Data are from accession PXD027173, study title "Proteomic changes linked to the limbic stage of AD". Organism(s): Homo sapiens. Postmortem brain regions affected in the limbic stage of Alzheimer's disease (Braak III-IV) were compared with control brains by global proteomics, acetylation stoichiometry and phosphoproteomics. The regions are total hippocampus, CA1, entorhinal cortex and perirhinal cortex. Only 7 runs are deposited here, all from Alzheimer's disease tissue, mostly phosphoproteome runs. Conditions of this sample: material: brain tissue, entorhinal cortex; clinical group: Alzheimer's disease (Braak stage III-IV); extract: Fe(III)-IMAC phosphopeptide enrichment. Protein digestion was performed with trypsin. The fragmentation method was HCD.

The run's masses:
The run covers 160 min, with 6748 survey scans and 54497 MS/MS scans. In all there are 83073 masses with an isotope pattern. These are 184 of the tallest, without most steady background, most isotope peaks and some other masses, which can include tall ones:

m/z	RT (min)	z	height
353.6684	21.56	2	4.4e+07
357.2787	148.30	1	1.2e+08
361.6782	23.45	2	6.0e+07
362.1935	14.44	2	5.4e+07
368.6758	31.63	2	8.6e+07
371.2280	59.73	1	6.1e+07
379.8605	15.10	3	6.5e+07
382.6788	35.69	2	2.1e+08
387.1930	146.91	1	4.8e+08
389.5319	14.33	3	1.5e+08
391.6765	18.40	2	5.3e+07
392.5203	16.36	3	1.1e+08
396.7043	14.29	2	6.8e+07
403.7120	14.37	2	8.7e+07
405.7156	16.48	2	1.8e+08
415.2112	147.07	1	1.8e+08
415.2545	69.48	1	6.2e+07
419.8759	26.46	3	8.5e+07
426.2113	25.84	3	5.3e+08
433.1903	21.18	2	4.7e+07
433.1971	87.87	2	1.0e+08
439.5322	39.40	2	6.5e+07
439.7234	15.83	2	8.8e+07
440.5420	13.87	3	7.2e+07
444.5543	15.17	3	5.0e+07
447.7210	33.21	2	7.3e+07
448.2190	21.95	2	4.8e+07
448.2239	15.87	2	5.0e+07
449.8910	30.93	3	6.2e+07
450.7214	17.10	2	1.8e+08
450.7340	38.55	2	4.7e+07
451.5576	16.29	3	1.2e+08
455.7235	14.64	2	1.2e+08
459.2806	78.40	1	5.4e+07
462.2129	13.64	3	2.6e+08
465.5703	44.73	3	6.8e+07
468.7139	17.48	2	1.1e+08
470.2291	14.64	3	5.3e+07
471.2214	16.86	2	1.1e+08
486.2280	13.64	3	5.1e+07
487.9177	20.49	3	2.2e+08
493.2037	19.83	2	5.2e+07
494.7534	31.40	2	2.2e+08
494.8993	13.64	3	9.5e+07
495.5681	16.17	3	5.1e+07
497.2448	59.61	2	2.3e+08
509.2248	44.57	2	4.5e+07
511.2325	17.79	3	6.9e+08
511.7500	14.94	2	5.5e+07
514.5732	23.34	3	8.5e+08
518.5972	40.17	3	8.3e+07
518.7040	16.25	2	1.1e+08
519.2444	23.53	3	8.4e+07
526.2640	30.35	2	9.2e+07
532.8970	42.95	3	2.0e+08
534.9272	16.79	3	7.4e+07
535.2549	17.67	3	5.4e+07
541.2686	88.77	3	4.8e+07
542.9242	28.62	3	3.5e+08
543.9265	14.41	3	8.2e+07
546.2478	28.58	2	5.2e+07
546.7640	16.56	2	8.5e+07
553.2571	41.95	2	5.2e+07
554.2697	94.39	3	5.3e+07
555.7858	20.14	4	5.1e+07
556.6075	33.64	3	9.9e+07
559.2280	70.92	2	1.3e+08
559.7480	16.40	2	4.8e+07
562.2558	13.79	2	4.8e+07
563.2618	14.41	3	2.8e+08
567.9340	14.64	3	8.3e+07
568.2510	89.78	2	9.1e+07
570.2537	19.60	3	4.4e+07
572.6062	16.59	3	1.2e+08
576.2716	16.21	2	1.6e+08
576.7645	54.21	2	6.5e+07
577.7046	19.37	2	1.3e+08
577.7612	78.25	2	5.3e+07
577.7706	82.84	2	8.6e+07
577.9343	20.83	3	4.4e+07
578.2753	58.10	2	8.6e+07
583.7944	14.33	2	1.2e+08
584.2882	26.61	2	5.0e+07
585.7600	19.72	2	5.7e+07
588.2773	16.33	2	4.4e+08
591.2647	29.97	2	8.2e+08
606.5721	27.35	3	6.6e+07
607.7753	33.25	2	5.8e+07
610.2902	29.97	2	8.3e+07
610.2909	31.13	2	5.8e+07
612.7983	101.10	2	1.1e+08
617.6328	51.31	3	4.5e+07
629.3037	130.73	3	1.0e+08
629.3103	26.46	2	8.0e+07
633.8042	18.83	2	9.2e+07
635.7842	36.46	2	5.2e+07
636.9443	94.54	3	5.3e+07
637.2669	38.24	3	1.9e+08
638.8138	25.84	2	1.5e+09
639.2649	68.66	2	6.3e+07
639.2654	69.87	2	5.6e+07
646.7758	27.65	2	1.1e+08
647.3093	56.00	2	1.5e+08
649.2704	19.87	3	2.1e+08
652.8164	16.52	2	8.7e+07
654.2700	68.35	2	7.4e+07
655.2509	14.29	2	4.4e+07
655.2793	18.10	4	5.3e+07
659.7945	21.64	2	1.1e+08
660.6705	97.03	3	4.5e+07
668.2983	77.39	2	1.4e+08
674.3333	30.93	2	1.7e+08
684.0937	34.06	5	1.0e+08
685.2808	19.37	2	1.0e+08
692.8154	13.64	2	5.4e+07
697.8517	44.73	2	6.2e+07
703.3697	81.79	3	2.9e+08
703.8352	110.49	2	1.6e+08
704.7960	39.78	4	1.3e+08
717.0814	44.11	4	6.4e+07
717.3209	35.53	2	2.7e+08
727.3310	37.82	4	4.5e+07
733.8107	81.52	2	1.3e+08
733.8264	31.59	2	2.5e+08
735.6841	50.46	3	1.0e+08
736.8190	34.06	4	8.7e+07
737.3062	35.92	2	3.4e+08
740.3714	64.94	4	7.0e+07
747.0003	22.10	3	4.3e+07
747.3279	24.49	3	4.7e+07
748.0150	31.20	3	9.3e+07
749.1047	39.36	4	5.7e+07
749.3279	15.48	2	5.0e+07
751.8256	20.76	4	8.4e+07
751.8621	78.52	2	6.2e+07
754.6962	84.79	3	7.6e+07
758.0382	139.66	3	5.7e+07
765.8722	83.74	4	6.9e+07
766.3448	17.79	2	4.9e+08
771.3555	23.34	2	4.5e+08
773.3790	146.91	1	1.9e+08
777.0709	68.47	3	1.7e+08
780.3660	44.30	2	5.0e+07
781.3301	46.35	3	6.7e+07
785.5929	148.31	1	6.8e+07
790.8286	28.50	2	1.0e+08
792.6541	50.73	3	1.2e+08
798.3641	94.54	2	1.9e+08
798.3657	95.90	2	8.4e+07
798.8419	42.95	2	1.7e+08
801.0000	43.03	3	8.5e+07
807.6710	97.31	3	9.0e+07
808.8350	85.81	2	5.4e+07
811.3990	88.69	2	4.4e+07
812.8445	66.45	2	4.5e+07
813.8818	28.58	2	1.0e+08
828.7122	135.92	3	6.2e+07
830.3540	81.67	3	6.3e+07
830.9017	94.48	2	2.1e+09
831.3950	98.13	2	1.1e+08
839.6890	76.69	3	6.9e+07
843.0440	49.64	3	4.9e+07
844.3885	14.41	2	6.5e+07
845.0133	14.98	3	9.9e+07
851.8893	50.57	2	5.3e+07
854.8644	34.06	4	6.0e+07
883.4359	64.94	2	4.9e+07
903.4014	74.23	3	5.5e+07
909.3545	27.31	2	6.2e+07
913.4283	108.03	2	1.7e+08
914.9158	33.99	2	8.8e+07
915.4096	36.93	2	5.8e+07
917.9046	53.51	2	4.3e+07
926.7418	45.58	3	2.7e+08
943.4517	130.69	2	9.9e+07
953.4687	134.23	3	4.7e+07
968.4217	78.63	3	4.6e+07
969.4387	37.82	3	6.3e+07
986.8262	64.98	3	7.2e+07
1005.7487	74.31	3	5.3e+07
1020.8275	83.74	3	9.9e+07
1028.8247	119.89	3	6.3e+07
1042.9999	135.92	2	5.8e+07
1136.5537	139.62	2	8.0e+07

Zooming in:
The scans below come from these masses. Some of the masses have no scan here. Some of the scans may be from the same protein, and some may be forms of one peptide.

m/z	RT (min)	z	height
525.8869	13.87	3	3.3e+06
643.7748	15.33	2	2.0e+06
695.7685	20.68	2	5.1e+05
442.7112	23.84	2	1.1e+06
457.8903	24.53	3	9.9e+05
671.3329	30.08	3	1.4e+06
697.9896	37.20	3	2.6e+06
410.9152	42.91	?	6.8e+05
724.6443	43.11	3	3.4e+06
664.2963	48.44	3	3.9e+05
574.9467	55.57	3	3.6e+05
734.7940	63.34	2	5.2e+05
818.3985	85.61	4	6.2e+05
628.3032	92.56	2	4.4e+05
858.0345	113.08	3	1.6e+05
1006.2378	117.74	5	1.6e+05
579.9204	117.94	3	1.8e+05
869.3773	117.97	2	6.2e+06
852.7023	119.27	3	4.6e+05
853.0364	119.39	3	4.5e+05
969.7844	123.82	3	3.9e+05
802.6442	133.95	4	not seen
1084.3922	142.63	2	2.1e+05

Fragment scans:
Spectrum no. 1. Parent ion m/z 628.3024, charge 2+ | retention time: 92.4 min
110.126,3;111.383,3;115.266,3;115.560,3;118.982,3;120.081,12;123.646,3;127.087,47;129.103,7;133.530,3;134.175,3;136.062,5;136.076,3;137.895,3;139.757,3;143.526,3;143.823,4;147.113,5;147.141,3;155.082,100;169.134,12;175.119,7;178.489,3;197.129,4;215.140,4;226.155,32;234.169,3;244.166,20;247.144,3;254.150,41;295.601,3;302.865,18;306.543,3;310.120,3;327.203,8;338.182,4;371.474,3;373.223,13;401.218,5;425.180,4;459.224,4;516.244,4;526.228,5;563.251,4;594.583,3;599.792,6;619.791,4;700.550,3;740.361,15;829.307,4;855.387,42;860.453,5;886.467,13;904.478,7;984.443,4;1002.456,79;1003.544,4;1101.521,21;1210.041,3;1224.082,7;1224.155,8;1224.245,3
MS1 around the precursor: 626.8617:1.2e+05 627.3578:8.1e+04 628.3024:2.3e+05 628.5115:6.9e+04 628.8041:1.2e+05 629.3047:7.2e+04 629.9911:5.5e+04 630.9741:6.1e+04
Peaks accounted for:
  147.113 y1 +K
  244.166 y2 +P
  425.180 y3 +T[Phospho]
  526.228 y4 +T
  740.361 y6 +LT
  855.387 y7 +D
  1002.456 y8 +F
  1101.521 y9 +V
  599.792 y10++ +P
  155.082 b2 +GP
  254.150 b3 +V
  401.218 b4 +F
  516.244 b5 +D
  129.103 y1-H2O
  327.203 y3-H3PO4
  904.478 y8-H3PO4
  984.443 y8-H2O
  1003.544 y9-H3PO4
  127.087 a2
  226.155 a3
  373.223 a4
  619.791 parent-NH3++
  169.134 internal PV-CO
  197.129 internal PV
  215.140 internal LT
  247.144 internal VF
  459.224 internal PVFD
  120.081 imm. F
Candidates, best first:
- GPVFDLTTT[Phospho]PK | secure, 98%

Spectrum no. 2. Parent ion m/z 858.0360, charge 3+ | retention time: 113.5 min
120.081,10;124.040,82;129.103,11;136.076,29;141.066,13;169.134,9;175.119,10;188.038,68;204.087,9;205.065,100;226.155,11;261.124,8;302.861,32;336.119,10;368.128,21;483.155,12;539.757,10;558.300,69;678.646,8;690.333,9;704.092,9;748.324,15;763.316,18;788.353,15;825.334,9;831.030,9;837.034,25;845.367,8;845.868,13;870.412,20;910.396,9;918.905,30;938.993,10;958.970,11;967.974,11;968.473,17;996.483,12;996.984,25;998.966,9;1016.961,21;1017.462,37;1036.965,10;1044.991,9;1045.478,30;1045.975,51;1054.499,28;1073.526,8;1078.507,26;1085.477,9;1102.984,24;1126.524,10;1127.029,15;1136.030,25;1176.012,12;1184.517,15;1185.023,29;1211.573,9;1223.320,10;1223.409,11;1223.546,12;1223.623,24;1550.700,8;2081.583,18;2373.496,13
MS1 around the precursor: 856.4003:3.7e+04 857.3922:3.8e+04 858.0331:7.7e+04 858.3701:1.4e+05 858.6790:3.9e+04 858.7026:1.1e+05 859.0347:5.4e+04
Peaks accounted for:
  175.119 y1 +R
  558.300 y6
  1078.507 y11
  539.757 y11++
  845.367 y16++
  918.905 y17++ +F
  1016.961 y19++ +PV
  1045.478 y20++ +G
  1102.984 y21++ +D
  1184.517 y22++ +Y
  205.065 b2 +GM[Oxidation]
  368.128 b3 +Y
  483.155 b4 +D
  910.396 y17-NH3++
  967.974 y19-H3PO4++
  996.483 y20-H3PO4++
  1036.965 y20-NH3++
  1176.012 y22-NH3++
  141.066 b2-CH4SO
  336.119 internal YDG
  120.081 imm. F
  136.076 imm. Y
  845.868 y16++ M+1
  968.473 y19-H3PO4++ M+1
  996.984 y20-H3PO4++ M+1
  1017.462 y19++ M+1
  1045.975 y20++ M+1
  1185.023 y22++ M+1
Candidates, best first:
- GM[Oxidation]YDGPVFDLTTT[Phospho]PKGGT[Phospho]PAGSAR | favoured, 65%
- GM[Oxidation]YDGPVFDLTT[Phospho]TPKGGT[Phospho]PAGSAR | outside chance, 15%
- GM[Oxidation]YDGPVFDLT[Phospho]TTPKGGT[Phospho]PAGSAR | outside chance, 10%

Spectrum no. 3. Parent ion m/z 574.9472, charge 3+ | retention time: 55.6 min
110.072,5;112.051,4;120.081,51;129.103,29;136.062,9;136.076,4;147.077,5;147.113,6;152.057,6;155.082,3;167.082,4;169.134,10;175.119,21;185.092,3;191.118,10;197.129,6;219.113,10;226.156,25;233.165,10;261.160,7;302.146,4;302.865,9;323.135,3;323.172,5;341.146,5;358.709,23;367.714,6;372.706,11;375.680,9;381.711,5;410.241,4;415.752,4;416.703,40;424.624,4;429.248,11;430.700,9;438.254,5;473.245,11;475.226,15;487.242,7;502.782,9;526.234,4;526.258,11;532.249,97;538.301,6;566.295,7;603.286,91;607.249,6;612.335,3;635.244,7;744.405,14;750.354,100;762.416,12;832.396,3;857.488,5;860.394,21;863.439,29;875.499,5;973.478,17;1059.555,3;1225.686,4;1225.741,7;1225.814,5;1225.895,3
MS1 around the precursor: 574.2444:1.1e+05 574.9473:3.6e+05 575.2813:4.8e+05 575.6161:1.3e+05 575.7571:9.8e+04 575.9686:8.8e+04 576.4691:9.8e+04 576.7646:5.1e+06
Peaks accounted for:
  175.119 y1 +R
  475.226 y4 +GQD
  532.249 y5 +G
  603.286 y6 +A
  302.146 y6++
  750.354 y7 +F
  375.680 y7++
  863.439 y8 +I
  1059.555 y10 +PV
  226.156 b2 +PK
  410.241 b4 +PS
  860.394 b8
  430.700 b8++
  973.478 b9 +I
  487.242 b9++
  473.245 y9-NH3++
  566.295 b6-H3PO4
  762.416 b8-H3PO4
  381.711 b8-H3PO4++
  875.499 b9-H3PO4
  438.254 b9-H3PO4++
  832.396 a8
  167.082 internal PS-H2O
  169.134 internal PV-CO
  185.092 internal PS
  191.118 internal FA-CO
  197.129 internal PV
  219.113 internal FA
  233.165 internal IF-CO
  261.160 internal IF
  635.244 internal PSSS[Phospho]PV
  120.081 imm. F
Candidates, best first:
- PKPSSS[Phospho]PVIFAGGQDR | favoured, 75%
- PKPSS[Phospho]SPVIFAGGQDR | outside chance, 25%

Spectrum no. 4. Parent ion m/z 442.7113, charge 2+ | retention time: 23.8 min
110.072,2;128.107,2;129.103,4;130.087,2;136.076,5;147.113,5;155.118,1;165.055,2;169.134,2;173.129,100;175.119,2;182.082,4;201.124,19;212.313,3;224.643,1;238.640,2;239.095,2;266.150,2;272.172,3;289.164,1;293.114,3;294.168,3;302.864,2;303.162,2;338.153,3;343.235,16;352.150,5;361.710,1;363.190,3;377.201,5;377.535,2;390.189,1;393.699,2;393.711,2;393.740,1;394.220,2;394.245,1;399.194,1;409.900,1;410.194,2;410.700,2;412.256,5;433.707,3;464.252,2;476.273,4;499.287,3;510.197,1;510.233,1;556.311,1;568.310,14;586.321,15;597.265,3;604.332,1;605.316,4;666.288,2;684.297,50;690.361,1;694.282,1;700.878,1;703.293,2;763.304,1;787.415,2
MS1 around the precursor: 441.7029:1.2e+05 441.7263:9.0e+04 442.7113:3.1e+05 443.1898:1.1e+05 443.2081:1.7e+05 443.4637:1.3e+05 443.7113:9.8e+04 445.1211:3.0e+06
Peaks accounted for:
  147.113 y1 +K
  343.235 y3 +PV
  510.233 y4 +S[Phospho]
  597.265 y5 +S
  684.297 y6 +S
  399.194 y7++ +L
  201.124 b2 +SL
  129.103 y1-H2O
  130.087 y1-NH3
  412.256 y4-H3PO4
  499.287 y5-H3PO4
  586.321 y6-H3PO4
  666.288 y6-H2O
  390.189 y7-H2O++
  173.129 a2
  433.707 parent-H2O++
Candidates, best first:
- SLSSS[Phospho]PVK | secure, 98%

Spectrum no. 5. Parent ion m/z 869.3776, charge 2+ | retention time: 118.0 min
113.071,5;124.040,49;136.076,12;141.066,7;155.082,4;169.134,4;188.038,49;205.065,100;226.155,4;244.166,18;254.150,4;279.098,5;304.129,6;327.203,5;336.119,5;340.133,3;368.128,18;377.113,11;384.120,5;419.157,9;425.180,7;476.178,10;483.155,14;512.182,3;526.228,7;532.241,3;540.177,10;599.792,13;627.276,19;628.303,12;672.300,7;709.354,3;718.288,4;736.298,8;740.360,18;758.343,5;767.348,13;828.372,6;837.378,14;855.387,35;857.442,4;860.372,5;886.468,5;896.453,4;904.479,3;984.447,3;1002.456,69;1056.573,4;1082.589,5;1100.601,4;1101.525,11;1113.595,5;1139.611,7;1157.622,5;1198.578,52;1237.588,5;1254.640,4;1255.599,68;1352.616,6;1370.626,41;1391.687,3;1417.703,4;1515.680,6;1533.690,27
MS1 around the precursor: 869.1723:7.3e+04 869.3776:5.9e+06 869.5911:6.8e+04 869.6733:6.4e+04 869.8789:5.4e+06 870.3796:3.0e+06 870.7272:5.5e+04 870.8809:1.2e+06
Compared with scan 1, this peptide measures about 482.15 Da heavier. The peaks in common include that scan's y2, y3, y4, y6, y7, y8, y9 and y10++. Shifted by that mass: scan 1's b3 to 736.298 (b7 here).
Peaks accounted for:
  244.166 y2 +PK
  425.180 y3 +T[Phospho]
  526.228 y4 +T
  627.276 y5 +T
  740.360 y6 +L
  855.387 y7 +D
  1002.456 y8 +F
  1101.525 y9 +V
  1198.578 y10 +P
  599.792 y10++
  1255.599 y11 +G
  628.303 y11++
  1370.626 y12 +D
  1533.690 y13 +Y
  767.348 y13++
  205.065 b2 +GM[Oxidation]
  368.128 b3 +Y
  483.155 b4 +D
  540.177 b5 +G
  736.298 b7 +PV
  226.155 y2-H2O
  327.203 y3-H3PO4
  837.378 y7-H2O
  904.479 y8-H3PO4
  984.447 y8-H2O
  1100.601 y10-H3PO4
  1157.622 y11-H3PO4
  1237.588 y11-H2O
  1352.616 y12-H2O
  1515.680 y13-H2O
  758.343 y13-H2O++
  141.066 b2-CH4SO
  304.129 b3-CH4SO
  419.157 b4-CH4SO
  476.178 b5-CH4SO
  672.300 b7-CH4SO
  718.288 b7-H2O
  340.133 a3
  512.182 a5
  860.372 parent-H2O++
  155.082 internal GP
  254.150 internal GPV
  279.098 internal YD
  336.119 internal YDG
  384.120 internal TTT[Phospho]
  136.076 imm. Y
Candidates, best first:
- GM[Oxidation]YDGPVFDLTTT[Phospho]PK | secure, 99%

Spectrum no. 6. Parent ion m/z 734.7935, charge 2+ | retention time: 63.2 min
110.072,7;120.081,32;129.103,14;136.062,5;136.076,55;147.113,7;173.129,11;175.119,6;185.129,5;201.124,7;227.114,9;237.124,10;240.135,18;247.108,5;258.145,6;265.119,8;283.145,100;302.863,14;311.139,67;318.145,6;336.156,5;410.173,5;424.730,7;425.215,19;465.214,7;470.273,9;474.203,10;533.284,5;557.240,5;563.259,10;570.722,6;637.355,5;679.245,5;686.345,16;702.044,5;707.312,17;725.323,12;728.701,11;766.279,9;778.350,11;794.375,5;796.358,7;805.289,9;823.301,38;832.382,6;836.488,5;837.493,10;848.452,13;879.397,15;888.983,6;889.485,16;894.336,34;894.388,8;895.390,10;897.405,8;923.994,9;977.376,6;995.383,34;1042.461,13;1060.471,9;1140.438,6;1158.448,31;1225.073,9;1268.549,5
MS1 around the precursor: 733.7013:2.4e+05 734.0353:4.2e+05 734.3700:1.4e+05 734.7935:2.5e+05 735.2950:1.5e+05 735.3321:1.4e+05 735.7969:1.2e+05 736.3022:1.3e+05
Peaks accounted for:
  227.114 y2 +HA
  425.215 y4 +PT
  679.245 y6 +SS[Phospho]
  766.279 y7 +S
  823.301 y8 +G
  894.336 y9 +A
  995.383 y10 +T
  1158.448 y11 +Y
  311.139 b2 +FY
  474.203 b3 +Y
  725.323 y8-H3PO4
  805.289 y8-H2O
  796.358 y9-H3PO4
  897.405 y10-H3PO4
  977.376 y10-H2O
  1060.471 y11-H3PO4
  1140.438 y11-H2O
  570.722 y11-H2O++
  557.240 b4-H2O
  283.145 a2
  237.124 internal YT-CO
  247.108 internal YT-H2O
  265.119 internal YT
  318.145 internal YTA-H2O
  336.156 internal YTA
  110.072 imm. H
  120.081 imm. F
  136.076 imm. Y
Candidates, best first:
- FYYTAGSSS[Phospho]PTHA | favoured, 80%
- FYYTAGSS[Phospho]SPTHA | outside chance, 15%

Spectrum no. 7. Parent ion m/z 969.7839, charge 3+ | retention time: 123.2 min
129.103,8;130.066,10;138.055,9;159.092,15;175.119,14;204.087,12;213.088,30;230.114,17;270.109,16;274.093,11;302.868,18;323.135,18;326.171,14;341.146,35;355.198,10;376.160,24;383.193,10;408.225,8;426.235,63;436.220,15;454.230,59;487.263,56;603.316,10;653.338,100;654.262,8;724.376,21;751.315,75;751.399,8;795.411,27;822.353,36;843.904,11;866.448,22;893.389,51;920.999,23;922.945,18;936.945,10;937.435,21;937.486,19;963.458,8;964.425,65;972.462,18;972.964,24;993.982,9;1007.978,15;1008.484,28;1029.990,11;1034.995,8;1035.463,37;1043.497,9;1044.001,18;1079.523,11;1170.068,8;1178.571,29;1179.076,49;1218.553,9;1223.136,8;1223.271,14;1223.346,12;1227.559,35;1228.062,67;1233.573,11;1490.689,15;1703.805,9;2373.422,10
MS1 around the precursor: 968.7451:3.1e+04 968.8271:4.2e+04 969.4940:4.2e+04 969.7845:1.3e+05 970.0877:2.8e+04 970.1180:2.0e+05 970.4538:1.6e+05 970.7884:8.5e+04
Peaks accounted for:
  175.119 y1 +R
  487.263 y5
  654.262 y6 +S[Phospho]
  751.315 y7 +P
  376.160 y7++
  822.353 y8 +A
  893.389 y9 +A
  964.425 y10 +A
  1035.463 y11 +A
  1227.559 y24++
  341.146 b4
  454.230 b5 +L
  751.399 b8 +PSL
  843.904 b17++
  936.945 b18++ +W
  972.462 b19++ +A
  1007.978 b20++ +A
  1043.497 b21++ +A
  653.338 y7-H3PO4
  724.376 y8-H3PO4
  795.411 y9-H3PO4
  866.448 y10-H3PO4
  937.486 y11-H3PO4
  1029.990 y21-H3PO4++
  1178.571 y24-H3PO4++
  1218.553 y24-H2O++
  323.135 b4-H2O
  436.220 b5-H2O
  963.458 b19-H2O++
  426.235 a5
  213.088 internal PD
  270.109 internal GPD
  326.171 internal PDL
  383.193 internal GPDL
  159.092 imm. W
  972.964 b19++ M+1
  1008.484 b20++ M+1
  1044.001 b21++ M+1
  1179.076 y24-H3PO4++ M+1
  1228.062 y24++ M+1
Candidates, best first:
- AGPDLPSLPSHALEDEGWAAAAPS[Phospho]PGSAR | probable, 90%

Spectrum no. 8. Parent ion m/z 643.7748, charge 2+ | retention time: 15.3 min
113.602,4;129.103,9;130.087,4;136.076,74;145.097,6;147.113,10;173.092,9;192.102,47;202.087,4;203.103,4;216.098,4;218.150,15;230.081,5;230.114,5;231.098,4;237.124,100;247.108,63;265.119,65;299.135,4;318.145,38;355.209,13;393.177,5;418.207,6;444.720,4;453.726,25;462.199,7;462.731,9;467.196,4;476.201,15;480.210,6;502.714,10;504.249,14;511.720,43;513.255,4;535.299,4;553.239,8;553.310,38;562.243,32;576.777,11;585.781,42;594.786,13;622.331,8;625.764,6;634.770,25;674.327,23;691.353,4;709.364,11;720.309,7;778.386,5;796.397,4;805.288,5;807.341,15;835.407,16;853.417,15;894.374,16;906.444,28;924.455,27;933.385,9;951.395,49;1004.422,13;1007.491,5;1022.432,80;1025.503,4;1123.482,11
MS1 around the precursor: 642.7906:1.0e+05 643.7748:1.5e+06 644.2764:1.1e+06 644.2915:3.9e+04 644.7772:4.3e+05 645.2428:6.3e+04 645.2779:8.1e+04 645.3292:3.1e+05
Peaks accounted for:
  147.113 y1 +K
  218.150 y2 +A
  355.209 y3 +H
  553.310 y5 +PT
  720.309 y6 +S[Phospho]
  807.341 y7 +S
  894.374 y8 +S
  951.395 y9 +G
  476.201 y9++
  1022.432 y10 +A
  511.720 y10++
  1123.482 y11 +T
  562.243 y11++
  265.119 b2 +YT
  393.177 b4 +AG
  480.210 b5 +S
  129.103 y1-H2O
  130.087 y1-NH3
  535.299 y5-H2O
  622.331 y6-H3PO4
  709.364 y7-H3PO4
  796.397 y8-H3PO4
  853.417 y9-H3PO4
  933.385 y9-H2O
  467.196 y9-H2O++
  924.455 y10-H3PO4
  1004.422 y10-H2O
  462.731 y10-H3PO4++
  502.714 y10-H2O++
  1025.503 y11-H3PO4
  513.255 y11-H3PO4++
  553.239 y11-H2O++
  247.108 b2-H2O
  318.145 b3-H2O
  462.199 b5-H2O
  237.124 a2
  594.786 parent-H3PO4++
  634.770 parent-H2O++
  145.097 internal TA-CO
  173.092 internal TA
  216.098 internal AGS
  230.114 internal TAG
  136.076 imm. Y
Candidates, best first:
- YTAGSSS[Phospho]PTHAK | secure, 99%

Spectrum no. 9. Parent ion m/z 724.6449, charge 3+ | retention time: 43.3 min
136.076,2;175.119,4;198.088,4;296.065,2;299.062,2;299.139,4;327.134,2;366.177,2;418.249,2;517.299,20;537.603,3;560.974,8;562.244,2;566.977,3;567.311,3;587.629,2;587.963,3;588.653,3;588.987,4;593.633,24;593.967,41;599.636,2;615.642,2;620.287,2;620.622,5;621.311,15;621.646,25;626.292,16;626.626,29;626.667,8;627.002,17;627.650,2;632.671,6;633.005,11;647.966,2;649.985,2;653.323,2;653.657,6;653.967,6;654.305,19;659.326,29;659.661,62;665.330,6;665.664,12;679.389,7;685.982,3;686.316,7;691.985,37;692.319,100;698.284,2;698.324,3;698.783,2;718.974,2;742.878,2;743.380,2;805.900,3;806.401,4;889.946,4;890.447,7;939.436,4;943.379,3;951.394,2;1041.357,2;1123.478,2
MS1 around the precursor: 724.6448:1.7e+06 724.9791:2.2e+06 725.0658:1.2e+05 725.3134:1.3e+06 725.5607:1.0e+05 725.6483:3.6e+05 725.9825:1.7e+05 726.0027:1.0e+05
Peaks accounted for:
  175.119 y1 +R
  679.389 y6
  418.249 y7++ +R
  517.299 y9++ +PT
  742.878 y13++
  626.292 y17+++
  296.065 b3 +GGT[Phospho]
  805.900 y15-H3PO4++
  889.946 y17-H3PO4++
  198.088 b3-H3PO4
  366.177 b5-H3PO4
  1041.357 b11-H3PO4
  698.284 b14-H3PO4++
  691.985 parent-H3PO4+++
  718.974 parent-NH3+++
  626.626 y17+++ M+1
  698.783 b14-H3PO4++ M+1
  743.380 y13++ M+1
  806.401 y15-H3PO4++ M+1
  890.447 y17-H3PO4++ M+1
Candidates, best first:
- GGT[Phospho]PAGS[Phospho]ARGS[Phospho]PTRPNPPVR | probable, 85%

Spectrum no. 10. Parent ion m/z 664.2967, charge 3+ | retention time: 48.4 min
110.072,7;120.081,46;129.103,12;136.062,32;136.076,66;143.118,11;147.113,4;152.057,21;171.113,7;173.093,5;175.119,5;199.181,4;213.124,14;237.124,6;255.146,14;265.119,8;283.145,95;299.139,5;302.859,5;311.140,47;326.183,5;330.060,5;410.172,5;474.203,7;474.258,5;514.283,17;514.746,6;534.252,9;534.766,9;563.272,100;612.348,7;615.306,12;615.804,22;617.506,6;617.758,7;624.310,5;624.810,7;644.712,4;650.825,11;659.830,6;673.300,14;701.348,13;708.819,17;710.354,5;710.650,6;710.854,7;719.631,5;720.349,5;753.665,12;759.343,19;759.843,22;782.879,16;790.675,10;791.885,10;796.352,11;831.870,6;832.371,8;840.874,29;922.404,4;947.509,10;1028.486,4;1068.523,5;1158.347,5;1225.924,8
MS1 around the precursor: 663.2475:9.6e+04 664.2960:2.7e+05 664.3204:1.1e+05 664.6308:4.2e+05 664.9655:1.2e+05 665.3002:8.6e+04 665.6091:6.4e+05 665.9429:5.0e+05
Peaks accounted for:
  255.146 y2 +HV
  326.183 y3 +A
  612.348 y6 +AKS
  947.509 y9 +PTH
  474.258 y9++
  673.300 y13++
  708.819 y14++ +A
  759.343 y15++ +T
  840.874 y16++ +Y
  922.404 y17++ +Y
  311.140 b2 +FY
  474.203 b3 +Y
  624.310 y13-H3PO4++
  659.830 y14-H3PO4++
  710.354 y15-H3PO4++
  791.885 y16-H3PO4++
  831.870 y16-H2O++
  283.145 a2
  173.093 internal TA
  237.124 internal YT-CO
  265.119 internal YT
  110.072 imm. H
  120.081 imm. F
  136.076 imm. Y
  624.810 y13-H3PO4++ M+1
  710.854 y15-H3PO4++ M+1
  759.843 y15++ M+1
  832.371 y16-H2O++ M+1
Candidates, best first:
- FYYTAGSSS[Phospho]PTHAKSAHV | favoured, 65%
- FYYTAGS[Phospho]SSPTHAKSAHV | outside chance, 15%
- FYYTAGSS[Phospho]SPTHAKSAHV | outside chance, 15%

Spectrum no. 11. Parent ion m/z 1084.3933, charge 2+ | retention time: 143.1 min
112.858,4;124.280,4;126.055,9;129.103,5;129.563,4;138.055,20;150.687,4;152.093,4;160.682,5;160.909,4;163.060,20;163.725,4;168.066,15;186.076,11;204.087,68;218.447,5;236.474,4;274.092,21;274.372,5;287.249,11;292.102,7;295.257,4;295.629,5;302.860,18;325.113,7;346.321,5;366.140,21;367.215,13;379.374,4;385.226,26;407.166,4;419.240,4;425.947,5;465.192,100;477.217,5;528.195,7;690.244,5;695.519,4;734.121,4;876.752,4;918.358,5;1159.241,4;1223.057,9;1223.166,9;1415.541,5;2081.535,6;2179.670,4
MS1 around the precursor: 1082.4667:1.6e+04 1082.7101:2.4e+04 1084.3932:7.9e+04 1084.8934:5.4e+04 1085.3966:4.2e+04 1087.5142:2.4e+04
Peaks accounted for: none made
Candidates, best first:
- KEDMFKDNFDEMDT[Phospho]S[Phospho]R | uncertain, 55%

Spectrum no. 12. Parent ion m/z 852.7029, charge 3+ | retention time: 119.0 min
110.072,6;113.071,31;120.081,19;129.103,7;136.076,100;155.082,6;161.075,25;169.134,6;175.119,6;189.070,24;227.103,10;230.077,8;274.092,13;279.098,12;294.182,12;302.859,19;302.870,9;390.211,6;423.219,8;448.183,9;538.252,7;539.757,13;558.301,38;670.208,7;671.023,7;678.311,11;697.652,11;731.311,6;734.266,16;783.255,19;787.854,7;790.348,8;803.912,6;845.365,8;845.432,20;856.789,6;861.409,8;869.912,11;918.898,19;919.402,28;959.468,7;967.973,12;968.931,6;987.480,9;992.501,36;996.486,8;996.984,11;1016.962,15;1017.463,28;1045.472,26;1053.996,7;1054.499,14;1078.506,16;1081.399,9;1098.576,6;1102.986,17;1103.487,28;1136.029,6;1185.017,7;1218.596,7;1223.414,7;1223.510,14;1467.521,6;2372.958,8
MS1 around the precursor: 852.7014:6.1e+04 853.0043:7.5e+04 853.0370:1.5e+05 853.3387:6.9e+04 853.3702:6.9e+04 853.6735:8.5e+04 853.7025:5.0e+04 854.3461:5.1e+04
Peaks accounted for:
  175.119 y1 +R
  390.211 y4 +GSA
  558.301 y6 +PA
  1078.506 y11
  539.757 y11++
  731.311 y14++ +TTT[Phospho]
  787.854 y15++ +L
  845.365 y16++ +D
  918.898 y17++ +F
  1016.962 y19++ +PV
  1045.472 y20++ +G
  1102.986 y21++ +D
  189.070 b2 +GM
  869.912 y17-H3PO4++
  967.973 y19-H3PO4++
  996.486 y20-H3PO4++
  1053.996 y21-H3PO4++
  161.075 a2
  155.082 internal GP
  279.098 internal YD
  120.081 imm. F
  136.076 imm. Y
  919.402 y17++ M+1
  996.984 y20-H3PO4++ M+1
  1017.463 y19++ M+1
  1054.499 y21-H3PO4++ M+1
  1103.487 y21++ M+1
Candidates, best first:
- GMYDGPVFDLTTT[Phospho]PKGGT[Phospho]PAGSAR | favoured, 65%
- GMYDGPVFDLT[Phospho]TTPKGGT[Phospho]PAGSAR | outside chance, 20%
- GMYDGPVFDLTT[Phospho]TPKGGT[Phospho]PAGSAR | outside chance, 15%

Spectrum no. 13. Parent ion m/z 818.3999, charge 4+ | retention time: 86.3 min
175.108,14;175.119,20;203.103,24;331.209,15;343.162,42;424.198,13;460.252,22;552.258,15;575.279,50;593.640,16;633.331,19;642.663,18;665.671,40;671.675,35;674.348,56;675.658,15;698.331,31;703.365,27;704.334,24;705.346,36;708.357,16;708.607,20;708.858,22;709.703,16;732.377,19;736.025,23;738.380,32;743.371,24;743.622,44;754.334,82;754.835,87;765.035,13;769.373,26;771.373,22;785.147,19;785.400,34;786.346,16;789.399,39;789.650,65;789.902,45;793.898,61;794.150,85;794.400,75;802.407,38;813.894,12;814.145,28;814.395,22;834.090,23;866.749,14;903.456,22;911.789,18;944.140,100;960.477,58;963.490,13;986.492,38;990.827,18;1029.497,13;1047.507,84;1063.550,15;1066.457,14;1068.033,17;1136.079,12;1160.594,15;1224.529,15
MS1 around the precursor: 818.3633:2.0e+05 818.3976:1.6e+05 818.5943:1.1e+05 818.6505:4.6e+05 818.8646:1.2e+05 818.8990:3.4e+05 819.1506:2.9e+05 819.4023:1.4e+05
Peaks accounted for:
  175.119 y1 +R
  331.209 y3 +GV
  460.252 y4 +E
  575.279 y5 +D
  674.348 y6 +V
  802.407 y7 +Q
  903.456 y8 +T
  960.477 y9 +G
  1047.507 y10 +S
  1160.594 y11 +L
  704.334 b19+++
  1029.497 y10-H2O
  789.399 b8-H3PO4
  963.490 b18-H3PO4++
  1063.550 b20-H3PO4++
  793.898 parent-H3PO4++++
  813.894 parent-H2O++++
  814.145 parent-NH3++++
  343.162 internal QVD
  794.150 parent-H3PO4++++ M+1
  794.400 parent-H3PO4++++ M+2
  814.395 parent-NH3++++ M+1
Candidates, best first:
- GSPT[Phospho]RPNPPVRN[Deamidated]LHQSGFSLSGTQVDEGVR | uncertain, 50%
- GSPT[Phospho]RPNPPVRNLHQ[Deamidated]SGFSLSGTQVDEGVR | outside chance, 15%
- GS[Phospho]PTRPNPPVRNLHQSGFSLSGTQVDEGVR at M+1 | outside chance, 15%
- GSPT[Phospho]RPN[Deamidated]PPVRNLHQSGFSLSGTQVDEGVR | outside chance, 5%

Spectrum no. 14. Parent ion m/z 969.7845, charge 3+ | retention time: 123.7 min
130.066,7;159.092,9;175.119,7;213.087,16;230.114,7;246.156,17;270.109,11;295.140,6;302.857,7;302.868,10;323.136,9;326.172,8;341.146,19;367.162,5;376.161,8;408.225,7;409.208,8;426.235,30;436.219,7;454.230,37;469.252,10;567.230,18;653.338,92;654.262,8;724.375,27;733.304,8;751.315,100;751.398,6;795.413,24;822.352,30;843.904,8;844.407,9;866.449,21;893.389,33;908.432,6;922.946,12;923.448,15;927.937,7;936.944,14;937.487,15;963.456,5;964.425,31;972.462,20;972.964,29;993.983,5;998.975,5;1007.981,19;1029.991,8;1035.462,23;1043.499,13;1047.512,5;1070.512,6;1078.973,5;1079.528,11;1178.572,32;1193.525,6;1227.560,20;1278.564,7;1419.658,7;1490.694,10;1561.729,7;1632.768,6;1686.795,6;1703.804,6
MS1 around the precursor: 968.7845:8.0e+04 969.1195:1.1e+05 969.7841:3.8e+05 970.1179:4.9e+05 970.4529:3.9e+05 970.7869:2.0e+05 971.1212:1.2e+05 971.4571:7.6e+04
Same precursor as scan 7. A modification may sit on another residue here, which would move the fragments between the two sites. The peaks in common include that scan's y6, y7, y7++, y8, y9, y10, y11 and y24++.
Peaks accounted for:
  175.119 y1 +R
  246.156 y2 +A
  567.230 y5 +PGS[Phospho]
  654.262 y6 +S
  751.315 y7 +P
  376.161 y7++
  822.352 y8 +A
  893.389 y9 +A
  964.425 y10 +A
  1035.462 y11 +A
  1278.564 y13 +GW
  1078.973 y21++
  1227.560 y24++ +PSL
  341.146 b4
  454.230 b5 +L
  751.398 b8 +PSL
  1686.795 b17
  843.904 b17++
  936.944 b18++ +W
  972.462 b19++ +A
  1007.981 b20++ +A
  1043.499 b21++ +A
  469.252 y5-H3PO4
  653.338 y7-H3PO4
  733.304 y7-H2O
  724.375 y8-H3PO4
  795.413 y9-H3PO4
  866.449 y10-H3PO4
  937.487 y11-H3PO4
  1029.991 y21-H3PO4++
  1178.572 y24-H3PO4++
  323.136 b4-H2O
  436.219 b5-H2O
  927.937 b18-H2O++
  963.456 b19-H2O++
  998.975 b20-H2O++
  426.235 a5
  213.087 internal PD
  270.109 internal GPD
  326.172 internal PDL
  159.092 imm. W
  844.407 b17++ M+1
  972.964 b19++ M+1
Candidates, best first:
- AGPDLPSLPSHALEDEGWAAAAPSPGS[Phospho]AR | secure, 98%

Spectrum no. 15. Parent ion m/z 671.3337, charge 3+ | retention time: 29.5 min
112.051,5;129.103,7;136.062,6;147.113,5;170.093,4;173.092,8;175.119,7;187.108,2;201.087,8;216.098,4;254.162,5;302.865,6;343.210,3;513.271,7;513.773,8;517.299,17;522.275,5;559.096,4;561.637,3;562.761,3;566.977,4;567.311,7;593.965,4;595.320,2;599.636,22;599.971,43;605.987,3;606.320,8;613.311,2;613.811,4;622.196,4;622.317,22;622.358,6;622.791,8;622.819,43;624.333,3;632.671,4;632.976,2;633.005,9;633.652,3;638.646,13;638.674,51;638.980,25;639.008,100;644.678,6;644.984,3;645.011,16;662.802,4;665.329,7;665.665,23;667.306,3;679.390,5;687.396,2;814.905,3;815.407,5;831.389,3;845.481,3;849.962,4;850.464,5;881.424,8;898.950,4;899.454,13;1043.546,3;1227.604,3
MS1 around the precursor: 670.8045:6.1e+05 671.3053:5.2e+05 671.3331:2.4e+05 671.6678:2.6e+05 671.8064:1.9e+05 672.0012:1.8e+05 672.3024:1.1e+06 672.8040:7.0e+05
Against scan 9, the neutral mass is about 159.93 Da lighter. Recurring here: scan 9's y1, y6 and y9++.
Peaks accounted for:
  175.119 y1 +R
  679.390 y6
  517.299 y9++ +PTR
  814.905 y15++
  898.950 y17++ +PA
  599.636 y17+++
  216.098 b3 +GGT
  667.306 b14++
  849.962 y17-H3PO4++
  881.424 b11-H3PO4
  638.674 parent-H3PO4+++
  665.329 parent-H2O+++
  599.971 y17+++ M+1
  639.008 parent-H3PO4+++ M+1
  815.407 y15++ M+1
  850.464 y17-H3PO4++ M+1
Candidates, best first:
- GGTPAGSARGS[Phospho]PTRPNPPVR | favoured, 80%
- GGTPAGS[Phospho]ARGSPTRPNPPVR | outside chance, 10%

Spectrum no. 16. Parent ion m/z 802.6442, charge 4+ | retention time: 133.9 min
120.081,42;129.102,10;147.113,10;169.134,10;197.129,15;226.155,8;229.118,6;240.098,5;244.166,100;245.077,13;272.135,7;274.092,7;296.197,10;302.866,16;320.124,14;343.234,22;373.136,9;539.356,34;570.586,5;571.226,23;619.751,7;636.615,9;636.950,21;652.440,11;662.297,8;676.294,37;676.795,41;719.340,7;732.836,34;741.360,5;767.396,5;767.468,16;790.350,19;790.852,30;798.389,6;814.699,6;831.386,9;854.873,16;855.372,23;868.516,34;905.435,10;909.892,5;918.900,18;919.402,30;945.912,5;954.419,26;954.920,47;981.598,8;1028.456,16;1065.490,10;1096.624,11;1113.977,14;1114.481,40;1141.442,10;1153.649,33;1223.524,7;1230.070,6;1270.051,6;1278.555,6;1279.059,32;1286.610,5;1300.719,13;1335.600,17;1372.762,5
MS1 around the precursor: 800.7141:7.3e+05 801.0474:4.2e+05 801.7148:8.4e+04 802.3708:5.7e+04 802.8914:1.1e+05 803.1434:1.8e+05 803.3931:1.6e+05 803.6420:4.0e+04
Peaks accounted for:
  147.113 y1 +K
  244.166 y2 +P
  343.234 y3 +V
  539.356 y5 +PV
  652.440 y6 +L
  767.468 y7 +D
  868.516 y8 +T
  981.598 y9 +L
  1096.624 y10 +D
  1153.649 y11 +G
  1300.719 y12 +F
  272.135 b2 +RN[Deamidated]
  1141.442 b11
  571.226 b11++
  619.751 b12++ +P
  676.294 b13++ +L
  732.836 b14++ +L
  790.350 b15++ +D
  854.873 b16++ +E
  918.900 b17++ +Q
  954.419 b18++ +A
  636.615 b18+++
  1113.977 b21++ +FGD
  1278.555 b24++ +LTD
  129.102 y1-H2O
  226.155 y2-H2O
  831.386 b9-H3PO4
  741.360 b15-H3PO4++
  909.892 b17-H2O++
  905.435 b18-H3PO4++
  945.912 b18-NH3++
  1270.051 b24-NH3++
  798.389 parent-NH3++++
  169.134 internal PV-CO
  197.129 internal PV
  229.118 internal LD
  245.077 internal DE
  296.197 internal PVV
  320.124 internal FGD
  373.136 internal DEQ
  120.081 imm. F
  676.795 b13++ M+1
  790.852 b15++ M+1
  855.372 b16++ M+1
  919.402 b17++ M+1
  954.920 b18++ M+1
Candidates, best first:
- RN[Deamidated]GAAGPHS[Phospho]PDPLLDEQAFGDLTDLPVVPK | probable, 90%

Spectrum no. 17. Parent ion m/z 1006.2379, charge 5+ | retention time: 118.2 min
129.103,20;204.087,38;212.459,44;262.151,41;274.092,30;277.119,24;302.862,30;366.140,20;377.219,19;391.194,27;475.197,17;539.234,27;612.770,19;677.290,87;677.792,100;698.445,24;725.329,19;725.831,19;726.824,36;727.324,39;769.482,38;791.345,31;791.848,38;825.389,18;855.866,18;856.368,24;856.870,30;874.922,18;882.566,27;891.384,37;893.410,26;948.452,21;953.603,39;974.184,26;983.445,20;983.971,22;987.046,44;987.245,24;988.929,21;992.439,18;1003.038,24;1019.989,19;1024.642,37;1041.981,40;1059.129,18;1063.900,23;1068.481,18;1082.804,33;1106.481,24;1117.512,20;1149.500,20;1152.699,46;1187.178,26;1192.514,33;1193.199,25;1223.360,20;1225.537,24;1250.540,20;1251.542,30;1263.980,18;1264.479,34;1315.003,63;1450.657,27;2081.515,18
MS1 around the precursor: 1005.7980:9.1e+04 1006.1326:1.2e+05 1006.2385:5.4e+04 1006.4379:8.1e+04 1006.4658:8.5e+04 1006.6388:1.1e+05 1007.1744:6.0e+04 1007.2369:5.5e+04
Peaks accounted for: none made
Candidates, best first: unidentified

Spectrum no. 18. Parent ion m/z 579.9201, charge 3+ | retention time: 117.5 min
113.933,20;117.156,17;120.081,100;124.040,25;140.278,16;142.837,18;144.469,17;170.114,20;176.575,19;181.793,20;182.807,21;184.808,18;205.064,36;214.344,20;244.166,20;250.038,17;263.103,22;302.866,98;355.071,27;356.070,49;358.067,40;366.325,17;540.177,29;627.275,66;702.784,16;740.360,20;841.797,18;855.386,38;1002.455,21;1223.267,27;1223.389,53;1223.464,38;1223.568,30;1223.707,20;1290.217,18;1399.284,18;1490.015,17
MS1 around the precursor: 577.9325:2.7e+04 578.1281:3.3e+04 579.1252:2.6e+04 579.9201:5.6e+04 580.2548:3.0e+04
The same neutral mass as scan 5, in a different charge state. The peaks in common include that scan's b2, b5, y2, y5, y6, y7 and y8.
Peaks accounted for:
  244.166 y2 +PK
  627.275 y5 +TTT[Phospho]
  740.360 y6 +L
  855.386 y7 +D
  1002.455 y8 +F
  205.064 b2 +GM[Oxidation]
  540.177 b5 +YDG
  120.081 imm. F
Candidates, best first:
- GM[Oxidation]YDGPVFDLTTT[Phospho]PK | favoured, 80%
- GM[Oxidation]YDGPVFDLT[Phospho]TTPK | outside chance, 10%
- GM[Oxidation]YDGPVFDLTT[Phospho]TPK | outside chance, 10%

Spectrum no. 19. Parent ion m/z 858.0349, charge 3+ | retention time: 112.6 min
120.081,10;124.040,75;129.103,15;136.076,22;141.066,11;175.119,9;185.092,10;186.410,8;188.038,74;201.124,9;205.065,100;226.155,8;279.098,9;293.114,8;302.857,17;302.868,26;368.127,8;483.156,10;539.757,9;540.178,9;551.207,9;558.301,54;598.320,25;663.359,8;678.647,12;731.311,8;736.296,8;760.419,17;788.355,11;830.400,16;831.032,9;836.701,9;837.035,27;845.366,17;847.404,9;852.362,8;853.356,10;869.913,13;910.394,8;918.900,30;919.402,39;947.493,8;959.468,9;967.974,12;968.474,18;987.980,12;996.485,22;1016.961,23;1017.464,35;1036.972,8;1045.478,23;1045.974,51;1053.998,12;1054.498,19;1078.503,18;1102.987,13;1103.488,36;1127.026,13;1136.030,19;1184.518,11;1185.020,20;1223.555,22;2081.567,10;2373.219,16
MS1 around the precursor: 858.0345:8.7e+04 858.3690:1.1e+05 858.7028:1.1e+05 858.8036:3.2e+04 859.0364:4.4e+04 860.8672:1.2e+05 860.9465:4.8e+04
Relative to scan 5, the neutral mass is about 834.34 Da heavier. Recurring here: that scan's b2, b3, b4, b5 and b7. Shifted by that mass, divided by the ion's charge: that scan's y2 to 1078.503 (y11 here), y10++ to 1016.961 (y19++ here), y11++ to 1045.478 (y20++ here), y13++ to 1184.518 (y22++ here).
Peaks accounted for:
  175.119 y1 +R
  558.301 y6
  853.356 y9 +GGT[Phospho]
  1078.503 y11 +PK
  539.757 y11++
  731.311 y14++ +TTT[Phospho]
  845.366 y16++ +DL
  918.900 y17++ +F
  1016.961 y19++ +PV
  1045.478 y20++ +G
  1102.987 y21++ +D
  1184.518 y22++ +Y
  205.065 b2 +GM[Oxidation]
  368.127 b3 +Y
  483.156 b4 +D
  540.178 b5 +G
  736.296 b7 +PV
  869.913 y17-H3PO4++
  910.394 y17-NH3++
  967.974 y19-H3PO4++
  996.485 y20-H3PO4++
  1053.998 y21-H3PO4++
  141.066 b2-CH4SO
  836.701 parent-CH4SO+++
  852.362 parent-NH3+++
  120.081 imm. F
  136.076 imm. Y
  919.402 y17++ M+1
  968.474 y19-H3PO4++ M+1
  1017.464 y19++ M+1
  1045.974 y20++ M+1
  1054.498 y21-H3PO4++ M+1
  1185.020 y22++ M+1
Candidates, best first:
- GM[Oxidation]YDGPVFDLTTT[Phospho]PKGGT[Phospho]PAGSAR | favoured, 65%
- GM[Oxidation]YDGPVFDLTT[Phospho]TPKGGT[Phospho]PAGSAR | outside chance, 15%
- GM[Oxidation]YDGPVFDLT[Phospho]TTPKGGT[Phospho]PAGSAR | outside chance, 10%

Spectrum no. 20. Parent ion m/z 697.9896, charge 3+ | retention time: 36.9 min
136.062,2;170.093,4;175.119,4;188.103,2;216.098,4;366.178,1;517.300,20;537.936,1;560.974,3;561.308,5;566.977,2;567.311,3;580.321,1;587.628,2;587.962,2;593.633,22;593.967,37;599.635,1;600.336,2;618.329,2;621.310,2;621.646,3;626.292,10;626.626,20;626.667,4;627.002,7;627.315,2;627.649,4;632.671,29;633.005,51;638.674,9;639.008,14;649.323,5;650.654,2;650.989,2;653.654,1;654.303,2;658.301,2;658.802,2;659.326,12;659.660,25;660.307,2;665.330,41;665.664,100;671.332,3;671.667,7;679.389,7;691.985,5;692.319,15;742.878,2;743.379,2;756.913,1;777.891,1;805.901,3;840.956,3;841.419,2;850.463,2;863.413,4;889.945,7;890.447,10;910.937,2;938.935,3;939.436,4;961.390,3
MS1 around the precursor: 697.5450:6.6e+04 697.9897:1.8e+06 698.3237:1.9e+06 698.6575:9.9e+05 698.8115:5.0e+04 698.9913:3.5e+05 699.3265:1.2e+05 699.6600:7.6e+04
Against scan 9, this peptide measures about 79.97 Da lighter. Shared peaks include scan 9's y1, y6, y9++, y13++ and y17+++. Moved by the same mass: that scan's b3 to 216.098.
Peaks accounted for:
  175.119 y1 +R
  679.389 y6
  517.300 y9++ +PTR
  742.878 y13++
  938.935 y17++
  626.292 y17+++
  216.098 b3 +GGT
  580.321 y11-H3PO4++
  805.901 y15-H3PO4++
  841.419 y16-H3PO4++
  889.945 y17-H3PO4++
  366.178 b5-H2O
  961.390 b11-H3PO4
  658.301 b14-H3PO4++
  188.103 a3
  665.330 parent-H3PO4+++
  691.985 parent-H2O+++
  692.319 parent-NH3+++
  626.626 y17+++ M+1
  658.802 b14-H3PO4++ M+1
  743.379 y13++ M+1
  890.447 y17-H3PO4++ M+1
  939.436 y17++ M+1
Candidates, best first:
- GGTPAGS[Phospho]ARGS[Phospho]PTRPNPPVR | probable, 90%

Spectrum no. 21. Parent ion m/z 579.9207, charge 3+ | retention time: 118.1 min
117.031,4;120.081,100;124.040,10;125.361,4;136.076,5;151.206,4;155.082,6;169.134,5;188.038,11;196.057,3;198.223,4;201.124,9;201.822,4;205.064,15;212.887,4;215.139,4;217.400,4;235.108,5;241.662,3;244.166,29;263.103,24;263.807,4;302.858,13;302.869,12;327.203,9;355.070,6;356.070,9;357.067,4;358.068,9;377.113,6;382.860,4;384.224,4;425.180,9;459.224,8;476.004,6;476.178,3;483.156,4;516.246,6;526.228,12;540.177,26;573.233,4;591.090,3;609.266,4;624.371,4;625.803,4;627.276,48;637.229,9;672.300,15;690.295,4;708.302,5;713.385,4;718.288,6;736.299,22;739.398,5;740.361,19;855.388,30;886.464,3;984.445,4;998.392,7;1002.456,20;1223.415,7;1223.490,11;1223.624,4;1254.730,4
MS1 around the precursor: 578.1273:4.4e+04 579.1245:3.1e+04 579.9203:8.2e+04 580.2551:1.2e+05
The same neutral mass as scan 5, at another charge and at about the same time. Recurring here: that scan's b7, y2, y3, y4, y5, y6, y7 and y8.
Peaks accounted for:
  244.166 y2 +PK
  425.180 y3 +T[Phospho]
  526.228 y4 +T
  627.276 y5 +T
  740.361 y6 +L
  855.388 y7 +D
  1002.456 y8 +F
  205.064 b2 +GM[Oxidation]
  483.156 b4 +YD
  540.177 b5 +G
  637.229 b6 +P
  736.299 b7 +V
  998.392 b9 +FD
  327.203 y3-H3PO4
  609.266 y5-H2O
  984.445 y8-H2O
  476.178 b5-CH4SO
  573.233 b6-CH4SO
  672.300 b7-CH4SO
  718.288 b7-H2O
  708.302 a7
  155.082 internal GP
  215.139 internal LT
  235.108 internal FD-CO
  263.103 internal FD
  459.224 internal PVFD
  120.081 imm. F
  136.076 imm. Y
Candidates, best first:
- GM[Oxidation]YDGPVFDLTTT[Phospho]PK | secure, 99%

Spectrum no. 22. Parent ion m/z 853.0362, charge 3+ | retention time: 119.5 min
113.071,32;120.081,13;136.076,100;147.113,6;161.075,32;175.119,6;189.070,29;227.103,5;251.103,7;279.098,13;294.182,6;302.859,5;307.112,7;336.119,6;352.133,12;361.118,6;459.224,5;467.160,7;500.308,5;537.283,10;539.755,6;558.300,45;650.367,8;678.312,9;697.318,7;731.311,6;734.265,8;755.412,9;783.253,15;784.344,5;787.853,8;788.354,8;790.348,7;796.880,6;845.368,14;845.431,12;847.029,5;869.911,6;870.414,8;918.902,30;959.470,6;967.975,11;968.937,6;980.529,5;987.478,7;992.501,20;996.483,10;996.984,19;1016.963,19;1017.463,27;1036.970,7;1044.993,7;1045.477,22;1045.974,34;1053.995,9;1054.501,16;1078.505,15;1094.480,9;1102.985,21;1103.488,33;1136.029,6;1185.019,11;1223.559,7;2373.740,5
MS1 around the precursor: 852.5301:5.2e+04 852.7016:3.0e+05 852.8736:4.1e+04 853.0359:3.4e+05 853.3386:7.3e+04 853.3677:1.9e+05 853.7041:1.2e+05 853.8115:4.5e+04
Peaks accounted for:
  175.119 y1 +R
  558.300 y6
  1078.505 y11
  539.755 y11++
  731.311 y14++ +TTT[Phospho]
  787.853 y15++ +L
  845.368 y16++ +D
  918.902 y17++ +F
  1016.963 y19++ +PV
  1045.477 y20++ +G
  1102.985 y21++ +D
  189.070 b2 +GM
  352.133 b3 +Y
  467.160 b4 +D
  980.529 y11-H3PO4
  869.911 y17-H3PO4++
  967.975 y19-H3PO4++
  996.483 y20-H3PO4++
  1053.995 y21-H3PO4++
  1094.480 y21-NH3++
  161.075 a2
  847.029 parent-NH3+++
  251.103 internal YD-CO
  279.098 internal YD
  336.119 internal YDG
  459.224 internal PVFD
  120.081 imm. F
  136.076 imm. Y
  788.354 y15++ M+1
  870.414 y17-H3PO4++ M+1
  996.984 y20-H3PO4++ M+1
  1017.463 y19++ M+1
  1045.974 y20++ M+1
  1054.501 y21-H3PO4++ M+1
  1103.488 y21++ M+1
Candidates, best first:
- GMYDGPVFDLTTT[Phospho]PKGGT[Phospho]PAGSAR at M+1 | uncertain, 55%
- GMYDGPVFDLT[Phospho]TTPKGGT[Phospho]PAGSAR at M+1 | outside chance, 20%
- GMYDGPVFDLTT[Phospho]TPKGGT[Phospho]PAGSAR at M+1 | outside chance, 10%

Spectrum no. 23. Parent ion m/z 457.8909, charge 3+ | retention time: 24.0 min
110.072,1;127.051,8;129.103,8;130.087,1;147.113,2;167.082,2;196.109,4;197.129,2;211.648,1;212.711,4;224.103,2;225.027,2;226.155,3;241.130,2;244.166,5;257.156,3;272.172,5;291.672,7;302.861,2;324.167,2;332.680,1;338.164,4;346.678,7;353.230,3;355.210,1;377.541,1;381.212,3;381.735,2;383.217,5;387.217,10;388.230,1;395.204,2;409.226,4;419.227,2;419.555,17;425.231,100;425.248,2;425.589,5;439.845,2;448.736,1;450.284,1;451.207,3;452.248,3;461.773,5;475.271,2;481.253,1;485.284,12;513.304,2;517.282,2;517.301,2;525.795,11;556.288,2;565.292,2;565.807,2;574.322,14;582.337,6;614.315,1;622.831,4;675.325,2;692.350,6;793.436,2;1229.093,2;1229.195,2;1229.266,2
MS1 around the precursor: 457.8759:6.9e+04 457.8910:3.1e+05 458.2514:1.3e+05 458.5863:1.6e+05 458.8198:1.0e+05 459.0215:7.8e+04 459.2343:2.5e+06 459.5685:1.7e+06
Peaks accounted for:
  388.230 y3 +VRN
  485.284 y4 +P
  582.337 y5 +P
  291.672 y5++
  793.436 y7 +PN
  475.271 y8++ +R
  525.795 y9++ +T
  574.322 y10++ +P
  383.217 y10+++
  225.027 b2 +GS[Phospho]
  517.282 y9-NH3++
  565.807 y10-NH3++
  127.051 b2-H3PO4
  224.103 b3-H3PO4
  481.253 b5-H3PO4
  241.130 b5-H3PO4++
  692.350 b7-H3PO4
  346.678 b7-H3PO4++
  395.204 b8-H3PO4++
  425.231 parent-H3PO4+++
  197.129 internal PV
  353.230 internal PVR
  355.210 internal PTR
  450.284 internal PPVR
Candidates, best first:
- GS[Phospho]PTRPNPPVRN | secure, 99%

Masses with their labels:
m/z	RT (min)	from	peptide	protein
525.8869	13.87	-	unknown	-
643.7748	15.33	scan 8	YTAGSSS[Phospho]PTHAK	CLDN11
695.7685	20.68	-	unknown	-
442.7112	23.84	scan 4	SLSSS[Phospho]PVK	CDC42EP4
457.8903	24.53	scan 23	GS[Phospho]PTRPNPPVRN	DPYSL3
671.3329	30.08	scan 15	GGTPAGSARGS[Phospho]PTRPNPPVR (site uncertain)	DPYSL3
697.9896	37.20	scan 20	GGTPAGS[Phospho]ARGS[Phospho]PTRPNPPVR	DPYSL3
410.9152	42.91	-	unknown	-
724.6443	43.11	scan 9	GGT[Phospho]PAGS[Phospho]ARGS[Phospho]PTRPNPPVR	DPYSL3
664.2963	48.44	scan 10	FYYTAGSSS[Phospho]PTHAKSAHV (site uncertain)	CLDN11
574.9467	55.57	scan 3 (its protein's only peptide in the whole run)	PKPSSS[Phospho]PVIFAGGQDR (site uncertain)	PCBP2 (rests on one peptide)
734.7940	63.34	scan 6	FYYTAGSSS[Phospho]PTHA (site uncertain)	CLDN11
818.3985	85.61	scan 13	GSPT[Phospho]RPNPPVRN[Deamidated]LHQSGFSLSGTQVDEGVR (modification uncertain)	DPYSL3
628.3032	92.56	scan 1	GPVFDLTTT[Phospho]PK	DPYSL3
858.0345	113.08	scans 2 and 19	GM[Oxidation]YDGPVFDLTTT[Phospho]PKGGT[Phospho]PAGSAR (site uncertain)	DPYSL3
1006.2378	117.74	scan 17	unknown	-
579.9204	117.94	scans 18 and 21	GM[Oxidation]YDGPVFDLTTT[Phospho]PK	DPYSL3
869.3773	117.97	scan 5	GM[Oxidation]YDGPVFDLTTT[Phospho]PK	DPYSL3
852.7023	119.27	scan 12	GMYDGPVFDLTTT[Phospho]PKGGT[Phospho]PAGSAR (site uncertain)	DPYSL3
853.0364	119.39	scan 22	GMYDGPVFDLTTT[Phospho]PKGGT[Phospho]PAGSAR at M+1 (site uncertain)	DPYSL3
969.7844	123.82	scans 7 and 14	AGPDLPSLPSHALEDEGWAAAAPSPGS[Phospho]AR	CDC42EP4
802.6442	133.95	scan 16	RN[Deamidated]GAAGPHS[Phospho]PDPLLDEQAFGDLTDLPVVPK	CDC42EP4
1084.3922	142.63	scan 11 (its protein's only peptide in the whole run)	KEDMFKDNFDEMDT[Phospho]S[Phospho]R (uncertain)	TUBG1, if the peptide is right (rests on one peptide)

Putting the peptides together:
- Scans 1, 2, 5, 9, 12, 13, 15, 18, 19, 20, 21, 22 and 23: 6 peptides of Dihydropyrimidinase-related protein 3 (DPYSL3, Q14195). These scans cover residues 497-550 of its 570 residues.
- Scans 4, 7, 14 and 16: 3 peptides of Cdc42 effector protein 4 (CDC42EP4, Q9H3Q1). These scans cover residues 138-145, 166-195 and 269-297 of its 356 residues.
- Scans 6, 8 and 10: 3 peptides of Claudin-11 (CLDN11, O75508). These scans cover residues 190-207 of its 207 residues.